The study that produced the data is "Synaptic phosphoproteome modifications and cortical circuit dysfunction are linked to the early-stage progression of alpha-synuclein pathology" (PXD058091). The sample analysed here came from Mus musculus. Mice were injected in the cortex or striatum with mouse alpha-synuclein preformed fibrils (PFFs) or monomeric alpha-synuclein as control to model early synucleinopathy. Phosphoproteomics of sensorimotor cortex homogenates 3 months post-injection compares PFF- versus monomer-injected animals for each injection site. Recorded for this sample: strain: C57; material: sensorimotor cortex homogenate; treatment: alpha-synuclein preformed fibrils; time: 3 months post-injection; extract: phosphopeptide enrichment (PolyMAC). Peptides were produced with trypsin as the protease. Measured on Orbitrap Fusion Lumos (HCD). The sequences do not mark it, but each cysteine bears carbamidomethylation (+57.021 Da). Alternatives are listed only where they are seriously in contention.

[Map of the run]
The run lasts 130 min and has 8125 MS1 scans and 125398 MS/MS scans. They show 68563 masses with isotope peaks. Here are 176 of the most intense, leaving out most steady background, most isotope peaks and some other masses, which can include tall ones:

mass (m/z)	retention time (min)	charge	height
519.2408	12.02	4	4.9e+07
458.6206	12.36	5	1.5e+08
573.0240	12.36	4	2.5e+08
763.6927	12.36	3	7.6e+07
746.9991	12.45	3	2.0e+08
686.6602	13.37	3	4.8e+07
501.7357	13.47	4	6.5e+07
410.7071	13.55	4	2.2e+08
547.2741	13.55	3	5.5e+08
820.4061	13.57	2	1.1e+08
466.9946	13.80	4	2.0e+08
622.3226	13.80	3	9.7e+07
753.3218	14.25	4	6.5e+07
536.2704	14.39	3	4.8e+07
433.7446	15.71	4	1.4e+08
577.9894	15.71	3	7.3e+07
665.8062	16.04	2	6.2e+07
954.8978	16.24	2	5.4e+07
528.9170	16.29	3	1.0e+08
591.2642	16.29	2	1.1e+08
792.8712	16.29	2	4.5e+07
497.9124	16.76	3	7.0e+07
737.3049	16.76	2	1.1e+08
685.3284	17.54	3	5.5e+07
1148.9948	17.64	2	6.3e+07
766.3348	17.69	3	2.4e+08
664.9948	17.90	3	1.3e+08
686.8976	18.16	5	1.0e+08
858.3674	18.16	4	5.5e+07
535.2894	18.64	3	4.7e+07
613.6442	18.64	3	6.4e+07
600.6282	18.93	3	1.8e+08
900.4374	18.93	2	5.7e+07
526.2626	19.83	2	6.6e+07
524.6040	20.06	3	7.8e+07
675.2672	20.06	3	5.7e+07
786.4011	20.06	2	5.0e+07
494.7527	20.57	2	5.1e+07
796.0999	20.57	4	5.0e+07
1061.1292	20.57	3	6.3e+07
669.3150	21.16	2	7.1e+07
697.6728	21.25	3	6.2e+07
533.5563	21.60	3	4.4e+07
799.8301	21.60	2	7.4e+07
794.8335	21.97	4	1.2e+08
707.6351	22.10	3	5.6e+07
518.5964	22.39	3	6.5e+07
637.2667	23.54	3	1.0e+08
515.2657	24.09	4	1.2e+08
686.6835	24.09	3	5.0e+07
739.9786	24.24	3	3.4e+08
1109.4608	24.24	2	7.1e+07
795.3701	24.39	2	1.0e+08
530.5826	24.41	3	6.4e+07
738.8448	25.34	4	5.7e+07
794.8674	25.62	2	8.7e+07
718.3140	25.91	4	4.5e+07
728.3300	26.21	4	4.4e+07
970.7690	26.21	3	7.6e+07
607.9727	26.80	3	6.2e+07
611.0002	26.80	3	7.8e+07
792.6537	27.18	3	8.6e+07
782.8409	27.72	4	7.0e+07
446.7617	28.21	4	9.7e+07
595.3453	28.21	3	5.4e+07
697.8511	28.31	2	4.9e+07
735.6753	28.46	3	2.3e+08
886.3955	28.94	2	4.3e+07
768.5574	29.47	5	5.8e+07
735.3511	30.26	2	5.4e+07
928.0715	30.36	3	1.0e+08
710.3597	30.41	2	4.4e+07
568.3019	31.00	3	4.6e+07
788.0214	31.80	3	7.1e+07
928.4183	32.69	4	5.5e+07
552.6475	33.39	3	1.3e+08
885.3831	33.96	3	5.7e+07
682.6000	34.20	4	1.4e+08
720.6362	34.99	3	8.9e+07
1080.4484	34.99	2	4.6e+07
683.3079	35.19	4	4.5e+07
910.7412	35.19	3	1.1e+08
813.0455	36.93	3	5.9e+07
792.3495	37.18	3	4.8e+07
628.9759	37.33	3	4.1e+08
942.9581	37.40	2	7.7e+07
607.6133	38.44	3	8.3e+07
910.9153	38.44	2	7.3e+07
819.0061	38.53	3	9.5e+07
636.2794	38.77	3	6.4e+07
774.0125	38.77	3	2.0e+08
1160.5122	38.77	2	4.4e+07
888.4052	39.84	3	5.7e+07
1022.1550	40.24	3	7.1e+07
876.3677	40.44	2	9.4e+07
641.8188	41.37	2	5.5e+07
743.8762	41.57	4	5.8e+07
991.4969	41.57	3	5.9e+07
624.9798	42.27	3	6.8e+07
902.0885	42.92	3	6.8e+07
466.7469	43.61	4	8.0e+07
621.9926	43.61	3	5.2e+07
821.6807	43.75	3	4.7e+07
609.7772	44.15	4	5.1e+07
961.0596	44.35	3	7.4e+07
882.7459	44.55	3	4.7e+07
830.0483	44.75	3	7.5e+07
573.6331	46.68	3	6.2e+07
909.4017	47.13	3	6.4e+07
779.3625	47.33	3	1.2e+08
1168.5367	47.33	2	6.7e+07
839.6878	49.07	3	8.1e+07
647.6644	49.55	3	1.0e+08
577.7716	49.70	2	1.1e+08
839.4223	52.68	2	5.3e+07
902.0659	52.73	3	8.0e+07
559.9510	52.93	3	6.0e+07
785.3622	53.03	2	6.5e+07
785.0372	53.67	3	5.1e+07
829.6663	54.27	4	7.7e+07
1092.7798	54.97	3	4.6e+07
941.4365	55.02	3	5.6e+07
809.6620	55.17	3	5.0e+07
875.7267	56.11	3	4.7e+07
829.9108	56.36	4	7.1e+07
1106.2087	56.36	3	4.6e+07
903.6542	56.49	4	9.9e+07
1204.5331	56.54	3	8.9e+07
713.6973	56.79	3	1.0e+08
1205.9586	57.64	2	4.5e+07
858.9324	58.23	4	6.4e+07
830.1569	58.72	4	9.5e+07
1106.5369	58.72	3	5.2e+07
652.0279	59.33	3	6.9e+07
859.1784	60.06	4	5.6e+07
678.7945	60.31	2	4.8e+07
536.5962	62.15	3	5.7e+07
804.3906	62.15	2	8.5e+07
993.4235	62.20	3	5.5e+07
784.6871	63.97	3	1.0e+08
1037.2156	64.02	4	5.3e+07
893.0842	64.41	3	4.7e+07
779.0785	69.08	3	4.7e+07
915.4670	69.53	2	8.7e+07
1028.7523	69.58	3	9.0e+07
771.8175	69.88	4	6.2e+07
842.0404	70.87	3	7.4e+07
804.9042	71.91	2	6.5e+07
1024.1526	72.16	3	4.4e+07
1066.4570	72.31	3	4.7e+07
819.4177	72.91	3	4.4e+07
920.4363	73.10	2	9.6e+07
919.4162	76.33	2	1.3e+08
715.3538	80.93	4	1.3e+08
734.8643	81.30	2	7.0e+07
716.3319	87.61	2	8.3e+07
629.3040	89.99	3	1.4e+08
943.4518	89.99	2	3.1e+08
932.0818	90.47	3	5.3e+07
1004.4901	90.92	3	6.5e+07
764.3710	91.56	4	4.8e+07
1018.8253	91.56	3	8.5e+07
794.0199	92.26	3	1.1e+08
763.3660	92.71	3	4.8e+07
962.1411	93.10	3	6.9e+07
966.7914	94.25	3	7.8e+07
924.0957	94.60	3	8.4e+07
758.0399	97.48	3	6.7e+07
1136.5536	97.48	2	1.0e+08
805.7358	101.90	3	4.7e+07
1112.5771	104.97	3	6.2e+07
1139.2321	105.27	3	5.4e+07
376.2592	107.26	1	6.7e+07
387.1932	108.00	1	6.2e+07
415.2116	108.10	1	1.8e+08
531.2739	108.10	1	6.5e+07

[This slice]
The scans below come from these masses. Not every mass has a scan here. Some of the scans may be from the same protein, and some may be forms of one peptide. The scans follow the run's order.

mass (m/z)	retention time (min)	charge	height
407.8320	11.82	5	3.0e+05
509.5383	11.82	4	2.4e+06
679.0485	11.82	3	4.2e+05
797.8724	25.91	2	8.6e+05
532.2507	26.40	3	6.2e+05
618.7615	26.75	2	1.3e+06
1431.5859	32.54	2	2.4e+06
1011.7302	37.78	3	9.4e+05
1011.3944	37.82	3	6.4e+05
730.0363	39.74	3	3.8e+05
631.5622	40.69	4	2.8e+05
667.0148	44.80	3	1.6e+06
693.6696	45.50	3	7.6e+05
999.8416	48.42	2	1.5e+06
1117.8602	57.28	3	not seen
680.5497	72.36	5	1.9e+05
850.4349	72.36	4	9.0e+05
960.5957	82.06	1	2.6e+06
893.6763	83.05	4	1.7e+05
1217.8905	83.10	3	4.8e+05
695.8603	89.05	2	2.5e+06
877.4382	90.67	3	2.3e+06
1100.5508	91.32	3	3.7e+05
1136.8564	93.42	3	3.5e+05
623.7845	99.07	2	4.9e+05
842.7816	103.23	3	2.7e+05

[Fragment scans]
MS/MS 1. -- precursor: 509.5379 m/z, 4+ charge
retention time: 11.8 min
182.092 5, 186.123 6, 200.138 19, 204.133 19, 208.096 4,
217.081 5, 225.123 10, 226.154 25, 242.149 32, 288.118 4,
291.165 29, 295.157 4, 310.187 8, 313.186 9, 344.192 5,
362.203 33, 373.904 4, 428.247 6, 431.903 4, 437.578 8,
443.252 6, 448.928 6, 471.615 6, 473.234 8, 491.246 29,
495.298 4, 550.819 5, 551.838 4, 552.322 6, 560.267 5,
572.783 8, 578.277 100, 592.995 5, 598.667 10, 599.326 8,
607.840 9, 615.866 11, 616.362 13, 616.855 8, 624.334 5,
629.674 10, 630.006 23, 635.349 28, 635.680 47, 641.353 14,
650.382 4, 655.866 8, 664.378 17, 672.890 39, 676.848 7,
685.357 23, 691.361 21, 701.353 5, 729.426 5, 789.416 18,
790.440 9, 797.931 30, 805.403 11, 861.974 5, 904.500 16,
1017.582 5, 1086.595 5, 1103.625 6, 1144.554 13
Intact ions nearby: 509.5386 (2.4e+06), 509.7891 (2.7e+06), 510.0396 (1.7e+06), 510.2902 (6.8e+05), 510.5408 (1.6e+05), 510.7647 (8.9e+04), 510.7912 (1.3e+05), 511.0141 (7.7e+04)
Fragment assignments: 186.123 = y2-H2O; 200.138 = AK internal; 204.133 = y2; 217.081 = SE internal; 225.123 = b2-NH3; 226.154 = KP internal; 242.149 = b2; 288.118 = SEA internal; 291.165 = y3; 313.186 = b3; 344.192 = y4-H2O; 362.203 = y4; 448.928 = b12+++; 473.234 = y5-H2O; 491.246 = y5; 551.838 = b10++; 560.267 = y6-H2O; 572.783 = y11++; 578.277 = y6; 598.667 = y17+++; 615.866 = b11++; 616.362 = b11++ isotope; 641.353 = y18+++; 664.378 = b12-NH3++; 672.890 = b12++; 676.848 = y13-NH3++; 685.357 = y13++; 691.361 = y7; 729.426 = b13++; 789.416 = y15-NH3++; 797.931 = y15++; 805.403 = y8; 861.974 = y16++; 1144.554 = y11
Peptide call: IQAKPKPKPNQNLSEASGK, 99%
Source protein: Synaptopodin (Synpo, Q8CC35)

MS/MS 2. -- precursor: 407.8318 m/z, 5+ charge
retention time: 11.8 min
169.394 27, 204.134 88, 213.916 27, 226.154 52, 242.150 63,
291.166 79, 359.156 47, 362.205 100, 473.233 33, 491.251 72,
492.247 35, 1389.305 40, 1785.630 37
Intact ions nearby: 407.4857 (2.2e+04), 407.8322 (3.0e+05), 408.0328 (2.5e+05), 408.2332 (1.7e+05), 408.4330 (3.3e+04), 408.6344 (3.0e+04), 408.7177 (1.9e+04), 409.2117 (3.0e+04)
The same neutral mass as scan 1, at another charge and at about the same time. Recurring here: scan 1's b2, y2, y3, y4 and y5.
Fragment assignments: 204.134 = y2; 226.154 = KP internal; 242.150 = b2; 291.166 = y3; 362.205 = y4; 473.233 = y5-H2O; 491.251 = y5
Peptide call: IQAKPKPKPNQNLSEASGK, 90%
Source protein: Synaptopodin (Synpo, Q8CC35)

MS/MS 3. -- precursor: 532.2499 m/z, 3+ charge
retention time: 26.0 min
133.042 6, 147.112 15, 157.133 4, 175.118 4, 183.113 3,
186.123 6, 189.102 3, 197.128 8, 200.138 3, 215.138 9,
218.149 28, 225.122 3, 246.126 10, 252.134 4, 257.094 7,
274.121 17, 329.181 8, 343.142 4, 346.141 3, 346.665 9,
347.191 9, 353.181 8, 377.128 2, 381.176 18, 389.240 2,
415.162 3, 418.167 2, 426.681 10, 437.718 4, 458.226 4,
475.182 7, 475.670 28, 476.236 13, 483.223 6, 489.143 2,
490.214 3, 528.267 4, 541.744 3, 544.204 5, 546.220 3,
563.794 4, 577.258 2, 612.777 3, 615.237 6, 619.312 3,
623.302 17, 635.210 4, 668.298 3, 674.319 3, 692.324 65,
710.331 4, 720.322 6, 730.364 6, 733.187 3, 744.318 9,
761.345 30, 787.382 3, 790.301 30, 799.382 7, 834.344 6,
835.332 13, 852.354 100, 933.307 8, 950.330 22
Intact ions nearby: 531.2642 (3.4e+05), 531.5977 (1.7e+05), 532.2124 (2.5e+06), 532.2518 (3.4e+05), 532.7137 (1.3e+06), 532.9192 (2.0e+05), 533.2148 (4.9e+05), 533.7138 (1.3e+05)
Fragment assignments: 147.112 = y1; 215.138 = a2; 225.122 = b2-H2O; 353.181 = b3-H2O; 389.240 = y3; 528.267 = y10-H3PO4++; 541.744 = y9++; 563.794 = y11-H3PO4++; 577.258 = y10++; 612.777 = y11++; 668.298 = y12-NH3++; 730.364 = y6; 799.382 = y7-H3PO4
Peptide call: ELQAAGKS(ph)PEDLEK, 90%
Source protein: Glucose-6-phosphate isomerase (Gpi, P06745)

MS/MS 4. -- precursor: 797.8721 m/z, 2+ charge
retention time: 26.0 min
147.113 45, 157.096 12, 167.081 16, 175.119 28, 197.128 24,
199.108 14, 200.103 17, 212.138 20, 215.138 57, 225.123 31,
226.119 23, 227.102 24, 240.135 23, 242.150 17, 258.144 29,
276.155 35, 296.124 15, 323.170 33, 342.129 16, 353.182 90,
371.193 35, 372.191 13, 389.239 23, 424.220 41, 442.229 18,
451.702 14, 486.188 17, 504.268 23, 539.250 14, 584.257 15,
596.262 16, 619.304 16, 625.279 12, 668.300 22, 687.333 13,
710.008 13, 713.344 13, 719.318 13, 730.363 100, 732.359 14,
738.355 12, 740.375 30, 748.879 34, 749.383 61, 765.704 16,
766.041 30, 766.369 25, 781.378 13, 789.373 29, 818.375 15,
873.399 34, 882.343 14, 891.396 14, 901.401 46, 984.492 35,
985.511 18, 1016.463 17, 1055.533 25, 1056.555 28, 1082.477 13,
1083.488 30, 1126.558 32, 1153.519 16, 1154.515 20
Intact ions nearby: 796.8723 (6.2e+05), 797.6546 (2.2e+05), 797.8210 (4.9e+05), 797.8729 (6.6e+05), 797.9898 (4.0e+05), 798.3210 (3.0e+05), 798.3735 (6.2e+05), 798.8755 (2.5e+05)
Same neutral mass as scan 3, in a different charge state and at about the same time. Recurring here: scan 3's y1, y3 and y6.
Fragment assignments: 147.113 = y1; 199.108 = PE-CO internal; 200.103 = QA internal; 215.138 = a2; 225.123 = b2-H2O; 227.102 = PE internal; 242.150 = LQ internal; 258.144 = y2-H2O; 276.155 = y2; 342.129 = PED internal; 353.182 = b3-H2O; 371.193 = b3; 389.239 = y3; 424.220 = b4-H2O; 442.229 = b4; 504.268 = y4; 584.257 = PEDLE internal; 668.300 = y12-NH3++; 713.344 = y6-NH3; 730.363 = y6; 748.879 = parent-H3PO4++; 749.383 = parent-H3PO4++ isotope; 984.492 = y9-H3PO4; 1055.533 = y10-H3PO4; 1082.477 = y9; 1153.519 = y10; 1154.515 = y10 isotope
Peptide call: ELQAAGKS(ph)PEDLEK, 99%
Source protein: Glucose-6-phosphate isomerase (Gpi, P06745)

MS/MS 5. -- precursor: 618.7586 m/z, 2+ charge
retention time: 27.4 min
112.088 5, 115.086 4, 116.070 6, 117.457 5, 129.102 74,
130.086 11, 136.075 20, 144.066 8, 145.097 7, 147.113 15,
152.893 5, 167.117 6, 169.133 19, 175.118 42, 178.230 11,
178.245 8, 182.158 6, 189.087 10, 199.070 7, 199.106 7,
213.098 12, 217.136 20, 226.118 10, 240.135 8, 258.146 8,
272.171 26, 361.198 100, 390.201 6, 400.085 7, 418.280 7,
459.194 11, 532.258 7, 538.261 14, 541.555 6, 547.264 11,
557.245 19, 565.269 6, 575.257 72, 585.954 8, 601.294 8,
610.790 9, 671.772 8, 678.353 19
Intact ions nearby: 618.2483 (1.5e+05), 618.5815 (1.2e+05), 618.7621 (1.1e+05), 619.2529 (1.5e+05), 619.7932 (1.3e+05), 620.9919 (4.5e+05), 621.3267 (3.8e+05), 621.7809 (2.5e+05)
Fragment assignments: nothing assigned
Peptide call: none found

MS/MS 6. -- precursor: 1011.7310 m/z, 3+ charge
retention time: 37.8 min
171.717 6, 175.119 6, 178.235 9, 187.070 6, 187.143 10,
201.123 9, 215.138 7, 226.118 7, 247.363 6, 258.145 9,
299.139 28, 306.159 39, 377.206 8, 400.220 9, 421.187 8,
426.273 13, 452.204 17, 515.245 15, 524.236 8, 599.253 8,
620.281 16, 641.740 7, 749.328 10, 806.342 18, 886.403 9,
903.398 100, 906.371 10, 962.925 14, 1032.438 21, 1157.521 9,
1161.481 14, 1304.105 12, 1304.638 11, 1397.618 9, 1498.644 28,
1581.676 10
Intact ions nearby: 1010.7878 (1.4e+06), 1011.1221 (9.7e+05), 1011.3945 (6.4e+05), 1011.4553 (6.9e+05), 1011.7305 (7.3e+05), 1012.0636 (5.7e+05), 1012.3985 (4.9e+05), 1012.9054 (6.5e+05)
Fragment assignments: 175.119 = y1; 187.070 = GE internal; 201.123 = a2; 258.145 = a3; 306.159 = y2; 421.187 = y3; 452.204 = y8++; 515.245 = b6; 620.281 = y5; 749.328 = y6; 806.342 = y7; 903.398 = y8; 1032.438 = y9; 1161.481 = y10
Peptide call: DLGSAAAS(ph)GESAGGGDGGSDTAEEPGEAQDMR with an M+1 precursor, 25%; or DLGSAAASGES(ph)AGGGDGGSDTAEEPGEAQDMR with an M+1 precursor, 25%; or DLGSAAASGESAGGGDGGS(ph)DTAEEPGEAQDMR with an M+1 precursor, 20%; or DLGSAAASGESAGGGDGGSDT(ph)AEEPGEAQDMR with an M+1 precursor, 10%
Source protein: Isoform 2 of Rho guanine nucleotide exchange factor 17 (Arhgef17, Q80U35-2)

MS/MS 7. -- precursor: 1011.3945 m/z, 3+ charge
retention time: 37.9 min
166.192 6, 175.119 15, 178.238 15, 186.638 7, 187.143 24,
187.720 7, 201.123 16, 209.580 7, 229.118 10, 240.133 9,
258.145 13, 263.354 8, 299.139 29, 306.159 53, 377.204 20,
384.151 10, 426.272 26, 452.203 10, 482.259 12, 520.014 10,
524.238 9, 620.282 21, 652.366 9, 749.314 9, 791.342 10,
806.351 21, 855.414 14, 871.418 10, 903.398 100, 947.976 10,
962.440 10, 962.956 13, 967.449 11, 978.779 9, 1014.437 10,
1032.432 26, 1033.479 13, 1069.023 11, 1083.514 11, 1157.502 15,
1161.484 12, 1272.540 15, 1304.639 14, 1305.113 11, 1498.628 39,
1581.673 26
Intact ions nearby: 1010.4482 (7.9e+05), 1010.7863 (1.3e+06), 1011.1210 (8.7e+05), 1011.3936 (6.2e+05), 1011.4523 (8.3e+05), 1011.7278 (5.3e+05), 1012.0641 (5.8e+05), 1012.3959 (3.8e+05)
Fragment assignments: 175.119 = y1; 201.123 = a2; 229.118 = b2; 258.145 = a3; 306.159 = y2; 452.203 = y8++; 620.282 = y5; 806.351 = y7; 903.398 = y8; 1014.437 = y9-H2O; 1032.432 = y9; 1161.484 = y10
Peptide call: DLGS(ph)AAASGESAGGGDGGSDTAEEPGEAQDMR, 60%; or DLGSAAAS(ph)GESAGGGDGGSDTAEEPGEAQDMR, 10%; or DLGSAAASGES(ph)AGGGDGGSDTAEEPGEAQDMR, 5%
Source protein: Isoform 2 of Rho guanine nucleotide exchange factor 17 (Arhgef17, Q80U35-2), if the peptide is right

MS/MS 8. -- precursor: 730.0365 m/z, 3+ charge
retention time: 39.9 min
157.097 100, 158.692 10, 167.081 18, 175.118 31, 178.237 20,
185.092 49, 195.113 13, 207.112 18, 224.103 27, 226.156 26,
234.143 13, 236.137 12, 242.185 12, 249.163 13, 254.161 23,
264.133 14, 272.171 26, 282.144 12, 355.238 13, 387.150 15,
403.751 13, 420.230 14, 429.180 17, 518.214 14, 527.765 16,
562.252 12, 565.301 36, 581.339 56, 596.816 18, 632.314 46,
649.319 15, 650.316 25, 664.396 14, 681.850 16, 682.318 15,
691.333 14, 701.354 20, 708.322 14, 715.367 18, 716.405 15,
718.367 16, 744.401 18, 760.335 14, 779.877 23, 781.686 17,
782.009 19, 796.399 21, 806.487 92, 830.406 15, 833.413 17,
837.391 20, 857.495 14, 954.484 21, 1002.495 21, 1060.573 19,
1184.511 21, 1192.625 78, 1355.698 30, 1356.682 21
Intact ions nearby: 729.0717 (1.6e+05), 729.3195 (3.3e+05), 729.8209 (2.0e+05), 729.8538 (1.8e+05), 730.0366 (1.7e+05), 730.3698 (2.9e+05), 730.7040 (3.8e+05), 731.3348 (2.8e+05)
Fragment assignments: 157.097 = a2; 167.081 = b2-H2O; 185.092 = b2; 242.185 = y2-H2O; 264.133 = b3-H2O; 282.144 = b3; 387.150 = PSSD internal; 403.751 = y7++; 581.339 = y5; 596.816 = y11++; 649.319 = PSYSTL internal; 806.487 = y7; 833.413 = b8; 1002.495 = y18++; 1192.625 = y11; 1355.698 = y12
Peptide call: SPPSYSTLYPSSDPKPSHLK, 90%
Source protein: Synaptopodin (Synpo, Q8CC35)

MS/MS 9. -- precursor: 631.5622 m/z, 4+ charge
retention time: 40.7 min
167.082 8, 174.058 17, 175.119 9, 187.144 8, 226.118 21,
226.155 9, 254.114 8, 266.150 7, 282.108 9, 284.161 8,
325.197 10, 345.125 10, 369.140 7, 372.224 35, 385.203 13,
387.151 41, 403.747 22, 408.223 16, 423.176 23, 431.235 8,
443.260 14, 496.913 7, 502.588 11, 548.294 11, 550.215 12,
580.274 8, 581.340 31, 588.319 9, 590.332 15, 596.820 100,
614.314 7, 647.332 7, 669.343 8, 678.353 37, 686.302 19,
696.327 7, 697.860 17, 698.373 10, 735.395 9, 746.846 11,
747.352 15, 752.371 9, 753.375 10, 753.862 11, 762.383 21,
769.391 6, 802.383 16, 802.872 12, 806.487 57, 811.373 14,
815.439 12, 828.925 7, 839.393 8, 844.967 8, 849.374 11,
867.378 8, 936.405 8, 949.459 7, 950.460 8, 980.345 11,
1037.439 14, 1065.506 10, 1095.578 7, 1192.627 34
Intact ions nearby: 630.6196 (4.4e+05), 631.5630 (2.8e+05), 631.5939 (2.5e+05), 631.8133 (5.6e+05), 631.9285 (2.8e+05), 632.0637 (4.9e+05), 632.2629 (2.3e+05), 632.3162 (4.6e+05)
Against scan 8, the neutral mass is about 335.13 Da heavier. Recurring here: scan 8's y5, y7, y7++, y11 and y11++.
Fragment assignments: 226.155 = PK internal; 325.197 = b3-H3PO4; 385.203 = b7-H3PO4++; 387.151 = PSSD internal; 403.747 = y7++; 423.176 = b3; 548.294 = y10++; 581.340 = y5; 596.820 = y11++; 669.343 = y12-H2O++; 678.353 = y12++; 686.302 = b6-H2O; 769.391 = b7-H3PO4; 806.487 = y7; 828.925 = y15++; 849.374 = b7-H2O; 867.378 = b7; 936.405 = b8-H2O; 1037.439 = b9-H2O; 1095.578 = y10; 1192.627 = y11
Peptide call: VRS(ph)PPSYSTLYPSSDPKPSHLK, 90%
Source protein: Synaptopodin (Synpo, Q8CC35)

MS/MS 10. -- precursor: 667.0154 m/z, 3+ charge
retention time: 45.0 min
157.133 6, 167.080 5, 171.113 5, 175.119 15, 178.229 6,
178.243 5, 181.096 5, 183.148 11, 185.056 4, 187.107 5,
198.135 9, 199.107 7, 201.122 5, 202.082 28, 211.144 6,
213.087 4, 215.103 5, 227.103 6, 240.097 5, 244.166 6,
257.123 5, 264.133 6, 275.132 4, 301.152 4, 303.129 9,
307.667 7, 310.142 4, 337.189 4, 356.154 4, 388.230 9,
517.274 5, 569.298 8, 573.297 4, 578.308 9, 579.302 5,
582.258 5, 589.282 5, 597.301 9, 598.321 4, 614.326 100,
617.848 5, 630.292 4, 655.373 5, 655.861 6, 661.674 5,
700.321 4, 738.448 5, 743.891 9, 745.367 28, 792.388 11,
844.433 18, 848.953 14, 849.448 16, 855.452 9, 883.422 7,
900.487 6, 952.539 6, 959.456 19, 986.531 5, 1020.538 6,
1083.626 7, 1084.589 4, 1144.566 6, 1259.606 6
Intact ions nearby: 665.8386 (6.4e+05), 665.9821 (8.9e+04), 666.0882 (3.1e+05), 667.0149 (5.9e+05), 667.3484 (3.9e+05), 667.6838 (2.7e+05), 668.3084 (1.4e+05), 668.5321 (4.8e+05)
Fragment assignments: 171.113 = TP-CO internal; 175.119 = y1; 181.096 = TP-H2O internal; 183.148 = PI-CO internal; 185.056 = b2-NH3; 187.107 = VD-CO internal; 199.107 = TP internal; 202.082 = b2; 211.144 = PI internal; 215.103 = VD internal; 227.103 = PE internal; 275.132 = a3; 301.152 = DGK internal; 303.129 = b3; 307.667 = y5++; 388.230 = y3; 517.274 = y4; 569.298 = b11-H2O++; 578.308 = b11++; 597.301 = y5-NH3; 614.326 = y5; 743.891 = y13++; 745.367 = y6; 844.433 = y7; 848.953 = y15++; 849.448 = y15++ isotope; 855.452 = b8; 959.456 = y8; 1144.566 = y10; 1259.606 = y11
Peptide call: SNTPIKVDGKDVMPEVNR, 99%
Source protein: Glucose-6-phosphate isomerase (Gpi, P06745)

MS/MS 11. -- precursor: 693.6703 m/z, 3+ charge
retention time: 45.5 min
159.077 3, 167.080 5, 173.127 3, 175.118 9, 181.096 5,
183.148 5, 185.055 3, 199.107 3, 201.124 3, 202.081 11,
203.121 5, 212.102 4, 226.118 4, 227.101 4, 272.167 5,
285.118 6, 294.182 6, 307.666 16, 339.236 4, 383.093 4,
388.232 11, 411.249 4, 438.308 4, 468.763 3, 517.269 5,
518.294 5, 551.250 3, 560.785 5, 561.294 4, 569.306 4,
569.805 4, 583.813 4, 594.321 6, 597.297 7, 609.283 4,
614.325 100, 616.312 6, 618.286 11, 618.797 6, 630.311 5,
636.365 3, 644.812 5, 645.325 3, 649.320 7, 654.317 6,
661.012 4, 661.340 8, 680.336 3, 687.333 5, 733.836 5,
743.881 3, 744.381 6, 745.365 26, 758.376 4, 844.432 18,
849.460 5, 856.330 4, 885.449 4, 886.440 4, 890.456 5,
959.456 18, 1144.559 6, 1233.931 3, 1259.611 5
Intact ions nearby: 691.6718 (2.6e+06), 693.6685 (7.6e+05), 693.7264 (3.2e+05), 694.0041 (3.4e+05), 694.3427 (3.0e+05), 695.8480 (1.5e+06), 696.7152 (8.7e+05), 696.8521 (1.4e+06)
Against scan 10, the neutral mass is about 79.96 Da heavier. Recurring here: scan 10's y5, y5++, y6, y7, y8, y10, y11 and y13++. Moved by the same mass, divided by the ion's charge: scan 10's b3 to 383.093, b11++ to 618.286.
Fragment assignments: 175.118 = y1; 185.055 = b2-NH3; 199.107 = PE-CO internal; 202.081 = b2; 227.101 = PE internal; 285.118 = b3-H3PO4; 307.666 = y5++; 339.236 = PIK internal; 383.093 = b3; 388.232 = y3; 438.308 = PIKV internal; 517.269 = y4; 569.306 = b11-H3PO4++; 569.805 = b11-H3PO4++ isotope; 597.297 = y5-NH3; 609.283 = b11-H2O++; 614.325 = y5; 618.286 = b11++; 630.311 = y11++; 661.012 = parent-H3PO4+++; 661.340 = parent-H3PO4+++ isotope; 743.881 = y13++; 744.381 = y13++ isotope; 745.365 = y6; 844.432 = y7; 959.456 = y8; 1144.559 = y10; 1259.611 = y11
Peptide call: SNT(ph)PIKVDGKDVMPEVNR, 99%
Source protein: Glucose-6-phosphate isomerase (Gpi, P06745)

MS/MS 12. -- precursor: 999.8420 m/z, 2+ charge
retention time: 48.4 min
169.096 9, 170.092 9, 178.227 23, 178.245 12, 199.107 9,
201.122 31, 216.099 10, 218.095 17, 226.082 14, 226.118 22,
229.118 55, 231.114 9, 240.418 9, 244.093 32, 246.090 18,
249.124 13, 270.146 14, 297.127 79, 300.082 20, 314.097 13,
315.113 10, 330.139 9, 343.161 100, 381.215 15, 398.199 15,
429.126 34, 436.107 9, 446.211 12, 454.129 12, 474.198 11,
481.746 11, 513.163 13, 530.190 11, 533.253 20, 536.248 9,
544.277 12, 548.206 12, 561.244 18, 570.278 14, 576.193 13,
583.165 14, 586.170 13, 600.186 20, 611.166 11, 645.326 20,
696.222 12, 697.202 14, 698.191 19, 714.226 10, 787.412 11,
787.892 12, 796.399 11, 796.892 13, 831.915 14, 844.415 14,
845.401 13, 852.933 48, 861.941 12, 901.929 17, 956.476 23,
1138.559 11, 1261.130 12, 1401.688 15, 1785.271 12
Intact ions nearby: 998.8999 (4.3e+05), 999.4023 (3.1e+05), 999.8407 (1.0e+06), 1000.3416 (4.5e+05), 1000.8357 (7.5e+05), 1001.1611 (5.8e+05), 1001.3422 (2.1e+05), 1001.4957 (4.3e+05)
Fragment assignments: 201.122 = a2; 229.118 = b2; 297.127 = y2; 330.139 = SNQ internal; 343.161 = b3; 474.198 = b4
Peptide call: VENMSSNQDGNDS(ph)DEFM, 55%; or VENMSS(ph)NQDGNDSDEFM, 25%; or VENMS(ph)SNQDGNDSDEFM, 5%
Source protein: Coiled-coil domain-containing protein 25 (Ccdc25, Q78PG9)

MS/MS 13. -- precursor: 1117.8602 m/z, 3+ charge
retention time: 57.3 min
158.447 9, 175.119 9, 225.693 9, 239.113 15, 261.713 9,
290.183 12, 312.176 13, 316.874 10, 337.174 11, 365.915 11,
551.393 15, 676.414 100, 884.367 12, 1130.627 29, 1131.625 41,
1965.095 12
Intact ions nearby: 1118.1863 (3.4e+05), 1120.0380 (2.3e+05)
Fragment assignments: 175.119 = y1; 239.113 = b2; 290.183 = y5++; 676.414 = y6; 1130.627 = y11; 1131.625 = y11 isotope
Peptide call: THTNVMNATS(ph)PPAGSNGNSVTTPGNSVPPPLPR with an M+2 precursor, 20%; or THTNVMNATSPPAGSNGNSVTT(ph)PGNSVPPPLPR with an M+2 precursor, 15%
Source protein: WD repeat-containing protein 20 (Wdr20, Q3UWE6), if the peptide is right

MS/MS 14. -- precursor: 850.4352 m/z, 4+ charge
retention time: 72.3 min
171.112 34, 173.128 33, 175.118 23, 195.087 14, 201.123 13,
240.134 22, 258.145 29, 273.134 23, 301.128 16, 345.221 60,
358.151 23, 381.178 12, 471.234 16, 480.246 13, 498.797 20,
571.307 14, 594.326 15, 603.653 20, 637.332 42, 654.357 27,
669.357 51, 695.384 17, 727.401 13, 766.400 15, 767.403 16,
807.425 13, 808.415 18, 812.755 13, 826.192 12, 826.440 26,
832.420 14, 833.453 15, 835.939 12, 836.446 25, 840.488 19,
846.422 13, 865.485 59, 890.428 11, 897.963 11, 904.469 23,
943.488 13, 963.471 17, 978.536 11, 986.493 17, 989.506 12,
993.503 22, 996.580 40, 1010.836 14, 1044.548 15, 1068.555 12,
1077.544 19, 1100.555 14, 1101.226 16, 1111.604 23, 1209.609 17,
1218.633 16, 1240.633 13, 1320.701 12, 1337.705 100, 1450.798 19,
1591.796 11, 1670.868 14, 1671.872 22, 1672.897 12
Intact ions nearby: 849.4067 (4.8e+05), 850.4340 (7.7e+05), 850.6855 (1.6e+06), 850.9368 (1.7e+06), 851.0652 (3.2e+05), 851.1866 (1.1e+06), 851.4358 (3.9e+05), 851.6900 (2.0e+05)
Fragment assignments: 171.112 = b2; 173.128 = SL-CO internal; 195.087 = HG internal; 201.123 = SL internal; 240.134 = b3-H2O; 258.145 = b3; 273.134 = YH-CO internal; 301.128 = YH internal; 358.151 = YHG internal; 471.234 = LYHG internal; 498.797 = y9++; 571.307 = y5; 669.357 = y12++; 727.401 = y6; 807.425 = y14++; 835.939 = y15++; 840.488 = y7; 865.485 = b9-H2O; 904.469 = y16++; 943.488 = b26+++; 996.580 = y9; 1100.555 = y30+++; 1111.604 = y10; 1209.609 = y22-H3PO4++; 1240.633 = y11; 1320.701 = y12-NH3; 1337.705 = y12; 1450.798 = y13; 1591.796 = b15; 1670.868 = y15; 1671.872 = y15 isotope
Peptide call: VASLSPARTPPAS(ph)LYHGYLPEN(deam)GVLRPEPTK, 85%
Source protein: Synaptopodin (Synpo, Q8CC35)

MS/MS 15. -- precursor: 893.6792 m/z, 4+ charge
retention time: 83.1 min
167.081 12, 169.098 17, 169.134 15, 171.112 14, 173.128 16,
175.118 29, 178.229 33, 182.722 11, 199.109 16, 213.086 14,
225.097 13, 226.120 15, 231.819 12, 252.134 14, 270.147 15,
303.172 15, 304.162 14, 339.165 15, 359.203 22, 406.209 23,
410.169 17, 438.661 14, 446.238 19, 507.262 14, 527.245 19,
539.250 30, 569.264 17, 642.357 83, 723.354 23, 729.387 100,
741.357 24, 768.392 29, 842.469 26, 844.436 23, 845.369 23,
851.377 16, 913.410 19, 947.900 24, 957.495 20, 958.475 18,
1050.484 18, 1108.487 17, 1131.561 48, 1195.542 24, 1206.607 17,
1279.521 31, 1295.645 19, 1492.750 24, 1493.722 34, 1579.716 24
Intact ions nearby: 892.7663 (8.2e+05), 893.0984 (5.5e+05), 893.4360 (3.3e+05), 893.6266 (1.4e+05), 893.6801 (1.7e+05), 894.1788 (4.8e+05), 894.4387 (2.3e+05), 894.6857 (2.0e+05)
Fragment assignments: 175.118 = y1; 359.203 = y3; 446.238 = y4; 527.245 = PVQDS internal; 642.357 = y6; 729.387 = y7; 842.469 = y8; 957.495 = y9; 1131.561 = y11; 1279.521 = b12-NH3
Peptide call: SS(ph)PGLYTAPVQDSLQPTAVSPTYSSDISPVSPSR, 45%; or SSPGLY(ph)TAPVQDSLQPTAVSPTYSSDISPVSPSR, 10%; or S(ph)SPGLYTAPVQDSLQPTAVSPTYSSDISPVSPSR, 10%; or SSPGLYTAPVQDSLQPTAVS(ph)PTYSSDISPVSPSR, 5%
Source protein: Synaptopodin (Synpo, Q8CC35), if the peptide is right

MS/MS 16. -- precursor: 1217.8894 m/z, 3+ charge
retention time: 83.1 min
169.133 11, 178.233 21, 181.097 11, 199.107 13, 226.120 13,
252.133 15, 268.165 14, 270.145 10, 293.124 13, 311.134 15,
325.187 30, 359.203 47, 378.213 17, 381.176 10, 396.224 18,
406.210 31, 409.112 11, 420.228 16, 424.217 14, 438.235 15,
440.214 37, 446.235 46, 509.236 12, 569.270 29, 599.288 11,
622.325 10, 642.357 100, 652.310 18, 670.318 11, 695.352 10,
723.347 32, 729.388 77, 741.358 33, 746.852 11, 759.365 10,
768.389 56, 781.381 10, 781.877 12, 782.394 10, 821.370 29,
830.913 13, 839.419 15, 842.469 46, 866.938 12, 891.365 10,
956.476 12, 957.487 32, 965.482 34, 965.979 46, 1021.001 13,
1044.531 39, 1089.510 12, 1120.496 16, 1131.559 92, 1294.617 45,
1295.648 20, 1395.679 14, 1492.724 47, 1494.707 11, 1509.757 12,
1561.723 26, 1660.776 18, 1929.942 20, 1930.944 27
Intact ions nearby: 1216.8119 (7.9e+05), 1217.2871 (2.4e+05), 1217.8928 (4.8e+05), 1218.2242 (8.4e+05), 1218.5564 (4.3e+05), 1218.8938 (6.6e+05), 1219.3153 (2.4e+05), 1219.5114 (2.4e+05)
Fragment assignments: 181.097 = PT-H2O internal; 199.107 = PT internal; 226.120 = QP internal; 252.133 = TAP-H2O internal; 268.165 = PGL internal; 270.145 = TAP internal; 311.134 = b4-H3PO4; 325.187 = PVQ internal; 359.203 = y3; 396.224 = APVQ internal; 409.112 = b4; 424.217 = b5-H3PO4; 440.214 = PVQD internal; 446.235 = y4; 642.357 = y6; 729.388 = y7; 759.365 = b8-H3PO4; 781.381 = y15-H3PO4++; 781.877 = y15-H3PO4++ isotope; 821.370 = y15-H2O++; 830.913 = y16-H3PO4++; 842.469 = y8; 957.487 = y9; 965.482 = y19-H3PO4++; 965.979 = y19-H3PO4++ isotope; 1044.531 = y10; 1131.559 = y11; 1294.617 = y12; 1395.679 = y13; 1492.724 = y14; 1561.723 = y15-H3PO4; 1929.942 = y19-H3PO4; 1930.944 = y19-H3PO4 isotope
Peptide call: SS(ph)PGLYTAPVQDSLQPTAVS(ph)PTYSSDISPVSPSR, 80%; or S(ph)SPGLYTAPVQDSLQPTAVS(ph)PTYSSDISPVSPSR, 10%
Source protein: Synaptopodin (Synpo, Q8CC35)

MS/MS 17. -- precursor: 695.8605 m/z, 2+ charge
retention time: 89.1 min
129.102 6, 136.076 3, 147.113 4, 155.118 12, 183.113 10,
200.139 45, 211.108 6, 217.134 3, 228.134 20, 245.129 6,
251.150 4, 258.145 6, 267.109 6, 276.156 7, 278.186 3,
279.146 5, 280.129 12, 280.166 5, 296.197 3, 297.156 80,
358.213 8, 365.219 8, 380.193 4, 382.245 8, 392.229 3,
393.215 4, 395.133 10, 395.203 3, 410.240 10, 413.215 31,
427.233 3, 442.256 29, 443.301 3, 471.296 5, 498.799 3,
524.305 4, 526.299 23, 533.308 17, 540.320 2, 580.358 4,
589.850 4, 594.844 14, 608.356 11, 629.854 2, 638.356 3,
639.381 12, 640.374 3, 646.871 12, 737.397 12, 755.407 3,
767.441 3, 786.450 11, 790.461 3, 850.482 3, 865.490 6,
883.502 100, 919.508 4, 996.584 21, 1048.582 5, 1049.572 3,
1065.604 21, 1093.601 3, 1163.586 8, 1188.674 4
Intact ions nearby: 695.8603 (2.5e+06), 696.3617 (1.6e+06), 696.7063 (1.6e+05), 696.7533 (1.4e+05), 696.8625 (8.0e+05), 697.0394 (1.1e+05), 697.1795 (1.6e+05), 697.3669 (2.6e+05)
Fragment assignments: 129.102 = y1-H2O; 147.113 = y1; 200.139 = a2; 211.108 = b2-NH3; 217.134 = PF-CO internal; 228.134 = b2; 245.129 = PF internal; 251.150 = LH internal; 258.145 = y2-H2O; 267.109 = HE internal; 276.156 = y2; 297.156 = b3-H3PO4; 358.213 = LPF internal; 380.193 = LHE internal; 395.133 = b3; 395.203 = y3-H2O; 410.240 = b4-H3PO4; 413.215 = y3; 442.256 = y7++; 471.296 = LPFI internal; 498.799 = y8++; 526.299 = y4; 533.308 = y9-H3PO4++; 589.850 = y10-H3PO4++; 608.356 = PFILH internal; 639.381 = y5; 646.871 = parent-H3PO4++; 737.397 = PFILHE internal; 767.441 = b7-H3PO4; 786.450 = y6; 865.490 = y7-H2O; 883.502 = y7; 996.584 = y8; 1065.604 = y9-H3PO4; 1163.586 = y9
Peptide call: NLS(ph)LPFILHEK, 99%
Source protein: Cationic amino acid transporter 2 (Slc7a2, P18581)

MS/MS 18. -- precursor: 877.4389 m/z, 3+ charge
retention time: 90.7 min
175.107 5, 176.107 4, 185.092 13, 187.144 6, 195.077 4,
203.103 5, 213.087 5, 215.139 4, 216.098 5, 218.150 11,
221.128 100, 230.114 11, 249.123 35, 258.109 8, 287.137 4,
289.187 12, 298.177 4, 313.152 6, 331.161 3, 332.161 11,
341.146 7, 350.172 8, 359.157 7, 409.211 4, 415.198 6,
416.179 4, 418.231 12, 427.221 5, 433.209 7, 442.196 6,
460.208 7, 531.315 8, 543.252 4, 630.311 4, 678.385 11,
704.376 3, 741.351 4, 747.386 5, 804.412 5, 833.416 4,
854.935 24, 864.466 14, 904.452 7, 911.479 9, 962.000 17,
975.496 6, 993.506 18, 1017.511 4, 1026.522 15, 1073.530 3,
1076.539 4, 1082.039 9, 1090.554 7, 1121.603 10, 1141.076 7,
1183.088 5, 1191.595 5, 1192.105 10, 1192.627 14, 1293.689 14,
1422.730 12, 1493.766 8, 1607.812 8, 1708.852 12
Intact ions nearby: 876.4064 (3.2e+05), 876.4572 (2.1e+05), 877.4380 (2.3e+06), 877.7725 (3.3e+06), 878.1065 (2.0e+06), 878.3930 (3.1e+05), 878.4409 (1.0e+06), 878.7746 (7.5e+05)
Fragment assignments: 175.107 = TT-CO internal; 185.092 = TT-H2O internal; 187.144 = TI-CO internal; 203.103 = TT internal; 215.139 = TI internal; 216.098 = TN internal; 218.150 = y2; 221.128 = a2; 230.114 = TQ internal; 249.123 = b2; 258.109 = QE internal; 287.137 = TNA internal; 289.187 = y3; 313.152 = TTQ-H2O internal; 331.161 = TTQ internal; 332.161 = b3-H2O; 341.146 = TQE-H2O internal; 350.172 = b3; 359.157 = TQE internal; 416.179 = TNAE internal; 418.231 = y4; 433.209 = b4-H2O; 460.208 = TTQE internal; 531.315 = y5; 678.385 = y6; 747.386 = y13++; 804.412 = y14++; 854.935 = y15++; 864.466 = y7; 904.452 = b8-H2O; 911.479 = y16++; 962.000 = y17++; 975.496 = y8-H2O; 993.506 = y8; 1017.511 = y18-H2O++; 1026.522 = y18++; 1082.039 = y19-NH3++; 1090.554 = y19++; 1121.603 = y9; 1141.076 = y20++; 1183.088 = y21-NH3++; 1191.595 = y21++; 1192.105 = y21++ isotope; 1293.689 = y11; 1422.730 = y12; 1493.766 = y13; 1607.812 = y14; 1708.852 = y15
Peptide call: TFTTQETITNAETAKEWFLEAAK, 99%
Source protein: Glucose-6-phosphate isomerase (Gpi, P06745)

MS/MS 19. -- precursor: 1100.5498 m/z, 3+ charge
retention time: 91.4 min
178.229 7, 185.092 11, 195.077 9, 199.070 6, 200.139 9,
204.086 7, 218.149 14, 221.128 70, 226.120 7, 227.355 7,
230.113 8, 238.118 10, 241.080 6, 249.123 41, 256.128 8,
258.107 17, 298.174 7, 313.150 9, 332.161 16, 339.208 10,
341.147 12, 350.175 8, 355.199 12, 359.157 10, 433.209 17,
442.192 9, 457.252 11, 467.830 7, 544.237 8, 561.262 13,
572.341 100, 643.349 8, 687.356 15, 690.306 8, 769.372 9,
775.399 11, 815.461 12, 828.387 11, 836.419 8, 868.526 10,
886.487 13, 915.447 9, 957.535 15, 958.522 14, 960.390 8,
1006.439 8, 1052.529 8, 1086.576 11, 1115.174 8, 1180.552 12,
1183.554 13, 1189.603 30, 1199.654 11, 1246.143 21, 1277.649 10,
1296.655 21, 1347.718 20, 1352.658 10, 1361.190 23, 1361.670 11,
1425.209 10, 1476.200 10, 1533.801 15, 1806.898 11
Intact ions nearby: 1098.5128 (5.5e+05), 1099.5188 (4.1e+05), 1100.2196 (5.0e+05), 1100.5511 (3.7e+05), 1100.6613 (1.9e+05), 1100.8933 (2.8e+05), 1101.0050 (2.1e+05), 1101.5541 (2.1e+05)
Fragment assignments: nothing assigned
Peptide call: none found

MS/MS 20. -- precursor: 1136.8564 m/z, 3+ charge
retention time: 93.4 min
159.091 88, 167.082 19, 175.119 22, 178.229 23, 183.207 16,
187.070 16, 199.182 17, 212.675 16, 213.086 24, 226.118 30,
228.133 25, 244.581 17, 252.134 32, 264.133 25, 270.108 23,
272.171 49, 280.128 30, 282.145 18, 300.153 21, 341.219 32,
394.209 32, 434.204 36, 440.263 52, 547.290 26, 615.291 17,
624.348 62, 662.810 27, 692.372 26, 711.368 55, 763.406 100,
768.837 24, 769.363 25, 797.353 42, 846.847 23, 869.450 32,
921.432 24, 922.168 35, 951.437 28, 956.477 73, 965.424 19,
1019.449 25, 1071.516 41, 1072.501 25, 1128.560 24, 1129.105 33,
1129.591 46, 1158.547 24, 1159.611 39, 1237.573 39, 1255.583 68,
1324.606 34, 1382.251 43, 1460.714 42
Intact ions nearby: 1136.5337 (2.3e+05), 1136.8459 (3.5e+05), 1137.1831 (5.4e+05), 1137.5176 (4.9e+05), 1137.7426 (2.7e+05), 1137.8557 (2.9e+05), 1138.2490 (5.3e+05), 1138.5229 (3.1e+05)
Fragment assignments: 159.091 = immonium W; 175.119 = y1; 187.070 = DA internal; 199.182 = a2; 213.086 = PD internal; 264.133 = PSP-H2O internal; 270.108 = GPD internal; 272.171 = y2; 282.145 = PSP internal; 440.263 = y4; 624.348 = y6; 662.810 = y14-H3PO4++; 692.372 = b6; 711.368 = y7; 763.406 = b7; 768.837 = y16-H3PO4++; 769.363 = PWLWDA internal; 797.353 = y17-H3PO4++; 869.450 = y9; 956.477 = y10; 1071.516 = y11; 1158.547 = y12; 1159.611 = b10; 1237.573 = y13-H2O; 1255.583 = y13; 1324.606 = y14-H3PO4; 1460.714 = b12
Peptide call: LLEQAHAPWLWDAWGPDS(ph)PSDSSASPSPAPR, 85%
Source protein: Centriole, cilia and spindle-associated protein (Ccsap, Q8QZT2)

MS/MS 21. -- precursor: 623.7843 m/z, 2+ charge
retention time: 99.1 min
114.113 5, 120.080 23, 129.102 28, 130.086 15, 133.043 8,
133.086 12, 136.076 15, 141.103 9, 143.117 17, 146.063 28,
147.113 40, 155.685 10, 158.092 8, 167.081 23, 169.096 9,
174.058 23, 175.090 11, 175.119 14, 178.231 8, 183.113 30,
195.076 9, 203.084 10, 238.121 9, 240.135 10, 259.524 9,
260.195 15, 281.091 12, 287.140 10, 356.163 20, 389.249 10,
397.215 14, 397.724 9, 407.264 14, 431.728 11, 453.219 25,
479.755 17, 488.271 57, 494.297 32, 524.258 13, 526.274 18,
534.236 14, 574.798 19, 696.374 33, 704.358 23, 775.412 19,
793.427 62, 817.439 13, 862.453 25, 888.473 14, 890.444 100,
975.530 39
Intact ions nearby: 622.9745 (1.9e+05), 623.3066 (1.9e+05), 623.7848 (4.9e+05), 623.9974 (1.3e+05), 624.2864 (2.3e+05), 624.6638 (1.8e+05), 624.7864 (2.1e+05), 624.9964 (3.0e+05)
Fragment assignments: 120.080 = immonium F; 129.102 = y1-H2O; 130.086 = y1-NH3; 141.103 = PA-CO internal; 146.063 = a1; 147.113 = y1; 169.096 = PA internal; 174.058 = b1; 175.090 = AM-CO internal; 203.084 = AM internal; 260.195 = y2; 281.091 = LS(ph) internal; 287.140 = b2; 356.163 = b3-H3PO4; 397.215 = y7++; 407.264 = y3; 431.728 = y8-H3PO4++; 453.219 = b4-H3PO4; 488.271 = y9-H3PO4++; 494.297 = y4; 524.258 = b5-H3PO4; 534.236 = PAMSF internal; 574.798 = parent-H3PO4++; 696.374 = y6; 775.412 = y7-H2O; 793.427 = y7; 862.453 = y8-H3PO4; 975.530 = y9-H3PO4
Peptide call: (ac)-MLS(ph)PAMSFLK, 99%
Source protein: Methylosome subunit pICln (Clns1a, Q923F1)

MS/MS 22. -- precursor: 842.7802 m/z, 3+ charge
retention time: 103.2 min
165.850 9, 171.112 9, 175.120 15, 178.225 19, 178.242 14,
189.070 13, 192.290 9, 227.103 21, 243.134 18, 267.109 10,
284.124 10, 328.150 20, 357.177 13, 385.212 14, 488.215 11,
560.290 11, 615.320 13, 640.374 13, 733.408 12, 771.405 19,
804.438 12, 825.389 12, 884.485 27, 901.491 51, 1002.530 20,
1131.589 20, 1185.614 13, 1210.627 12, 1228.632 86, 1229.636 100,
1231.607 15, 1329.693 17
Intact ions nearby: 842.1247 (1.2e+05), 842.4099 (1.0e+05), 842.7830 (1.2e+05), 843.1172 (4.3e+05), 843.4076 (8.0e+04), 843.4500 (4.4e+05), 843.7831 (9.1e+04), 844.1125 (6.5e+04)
Fragment assignments: 171.112 = AV internal; 175.120 = y1; 189.070 = b2; 227.103 = PE internal; 243.134 = LE internal; 328.150 = TPE internal; 357.177 = GVEA internal; 488.215 = b5; 733.408 = y6; 771.405 = b8; 804.438 = y7; 884.485 = b9; 901.491 = y8; 1002.530 = y9; 1131.589 = y10; 1210.627 = y11-H2O; 1228.632 = y11; 1229.636 = y11 isotope; 1329.693 = y12
Peptide call: MGVEAVIALLEATPETPACVVSLR, 99%
Source protein: ATP-dependent 6-phosphofructokinase, platelet type (Pfkp, Q9WUA3)

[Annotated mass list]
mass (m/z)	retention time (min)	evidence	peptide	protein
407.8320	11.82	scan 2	IQAKPKPKPNQNLSEASGK	Synpo
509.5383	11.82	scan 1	IQAKPKPKPNQNLSEASGK	Synpo
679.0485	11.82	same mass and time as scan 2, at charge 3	IQAKPKPKPNQNLSEASGK	Synpo
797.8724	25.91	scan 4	ELQAAGKS(ph)PEDLEK	Gpi
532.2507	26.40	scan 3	ELQAAGKS(ph)PEDLEK	Gpi
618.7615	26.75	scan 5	no label	-
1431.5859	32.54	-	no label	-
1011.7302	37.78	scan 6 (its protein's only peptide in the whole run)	DLGSAAAS(ph)GESAGGGDGGSDTAEEPGEAQDMR with an M+1 precursor (site uncertain)	Arhgef17 (rests on one peptide)
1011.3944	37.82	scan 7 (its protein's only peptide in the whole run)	DLGS(ph)AAASGESAGGGDGGSDTAEEPGEAQDMR (uncertain)	Arhgef17, if the peptide is right (rests on one peptide)
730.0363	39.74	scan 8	SPPSYSTLYPSSDPKPSHLK	Synpo
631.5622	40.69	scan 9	VRS(ph)PPSYSTLYPSSDPKPSHLK	Synpo
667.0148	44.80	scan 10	SNTPIKVDGKDVMPEVNR	Gpi
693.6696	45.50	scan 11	SNT(ph)PIKVDGKDVMPEVNR	Gpi
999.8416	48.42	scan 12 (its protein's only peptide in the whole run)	VENMSSNQDGNDS(ph)DEFM (site uncertain)	Ccdc25 (rests on one peptide)
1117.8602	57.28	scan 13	THTNVMNATS(ph)PPAGSNGNSVTTPGNSVPPPLPR with an M+2 precursor (only a guess)	Wdr20, if the peptide is right
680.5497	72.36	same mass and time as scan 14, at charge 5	VASLSPARTPPAS(ph)LYHGYLPEN(deam)GVLRPEPTK	Synpo
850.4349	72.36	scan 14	VASLSPARTPPAS(ph)LYHGYLPEN(deam)GVLRPEPTK	Synpo
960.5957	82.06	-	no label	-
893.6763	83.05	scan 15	SS(ph)PGLYTAPVQDSLQPTAVSPTYSSDISPVSPSR (only a guess)	Synpo, if the peptide is right
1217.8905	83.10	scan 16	SS(ph)PGLYTAPVQDSLQPTAVS(ph)PTYSSDISPVSPSR (site uncertain)	Synpo
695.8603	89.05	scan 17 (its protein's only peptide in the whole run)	NLS(ph)LPFILHEK	Slc7a2 (rests on one peptide)
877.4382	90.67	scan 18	TFTTQETITNAETAKEWFLEAAK	Gpi
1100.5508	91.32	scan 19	no label	-
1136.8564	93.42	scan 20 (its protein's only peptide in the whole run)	LLEQAHAPWLWDAWGPDS(ph)PSDSSASPSPAPR	Ccsap (rests on one peptide)
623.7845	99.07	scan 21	(ac)-MLS(ph)PAMSFLK	Clns1a
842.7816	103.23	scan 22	MGVEAVIALLEATPETPACVVSLR	Pfkp

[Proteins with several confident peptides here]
- Scans 1, 2, 8, 9, 14 and 16: 5 peptides of Synaptopodin (Synpo, Q8CC35). These scans cover residues 565-586, 692-710, 761-791 and 863-896 of its 929 residues. Scan 15 may belong here too.
- Scans 3, 4, 10, 11 and 18: 3 peptides of Glucose-6-phosphate isomerase (Gpi, P06745). These scans cover residues 107-124, 212-234 and 448-461 of its 558 residues.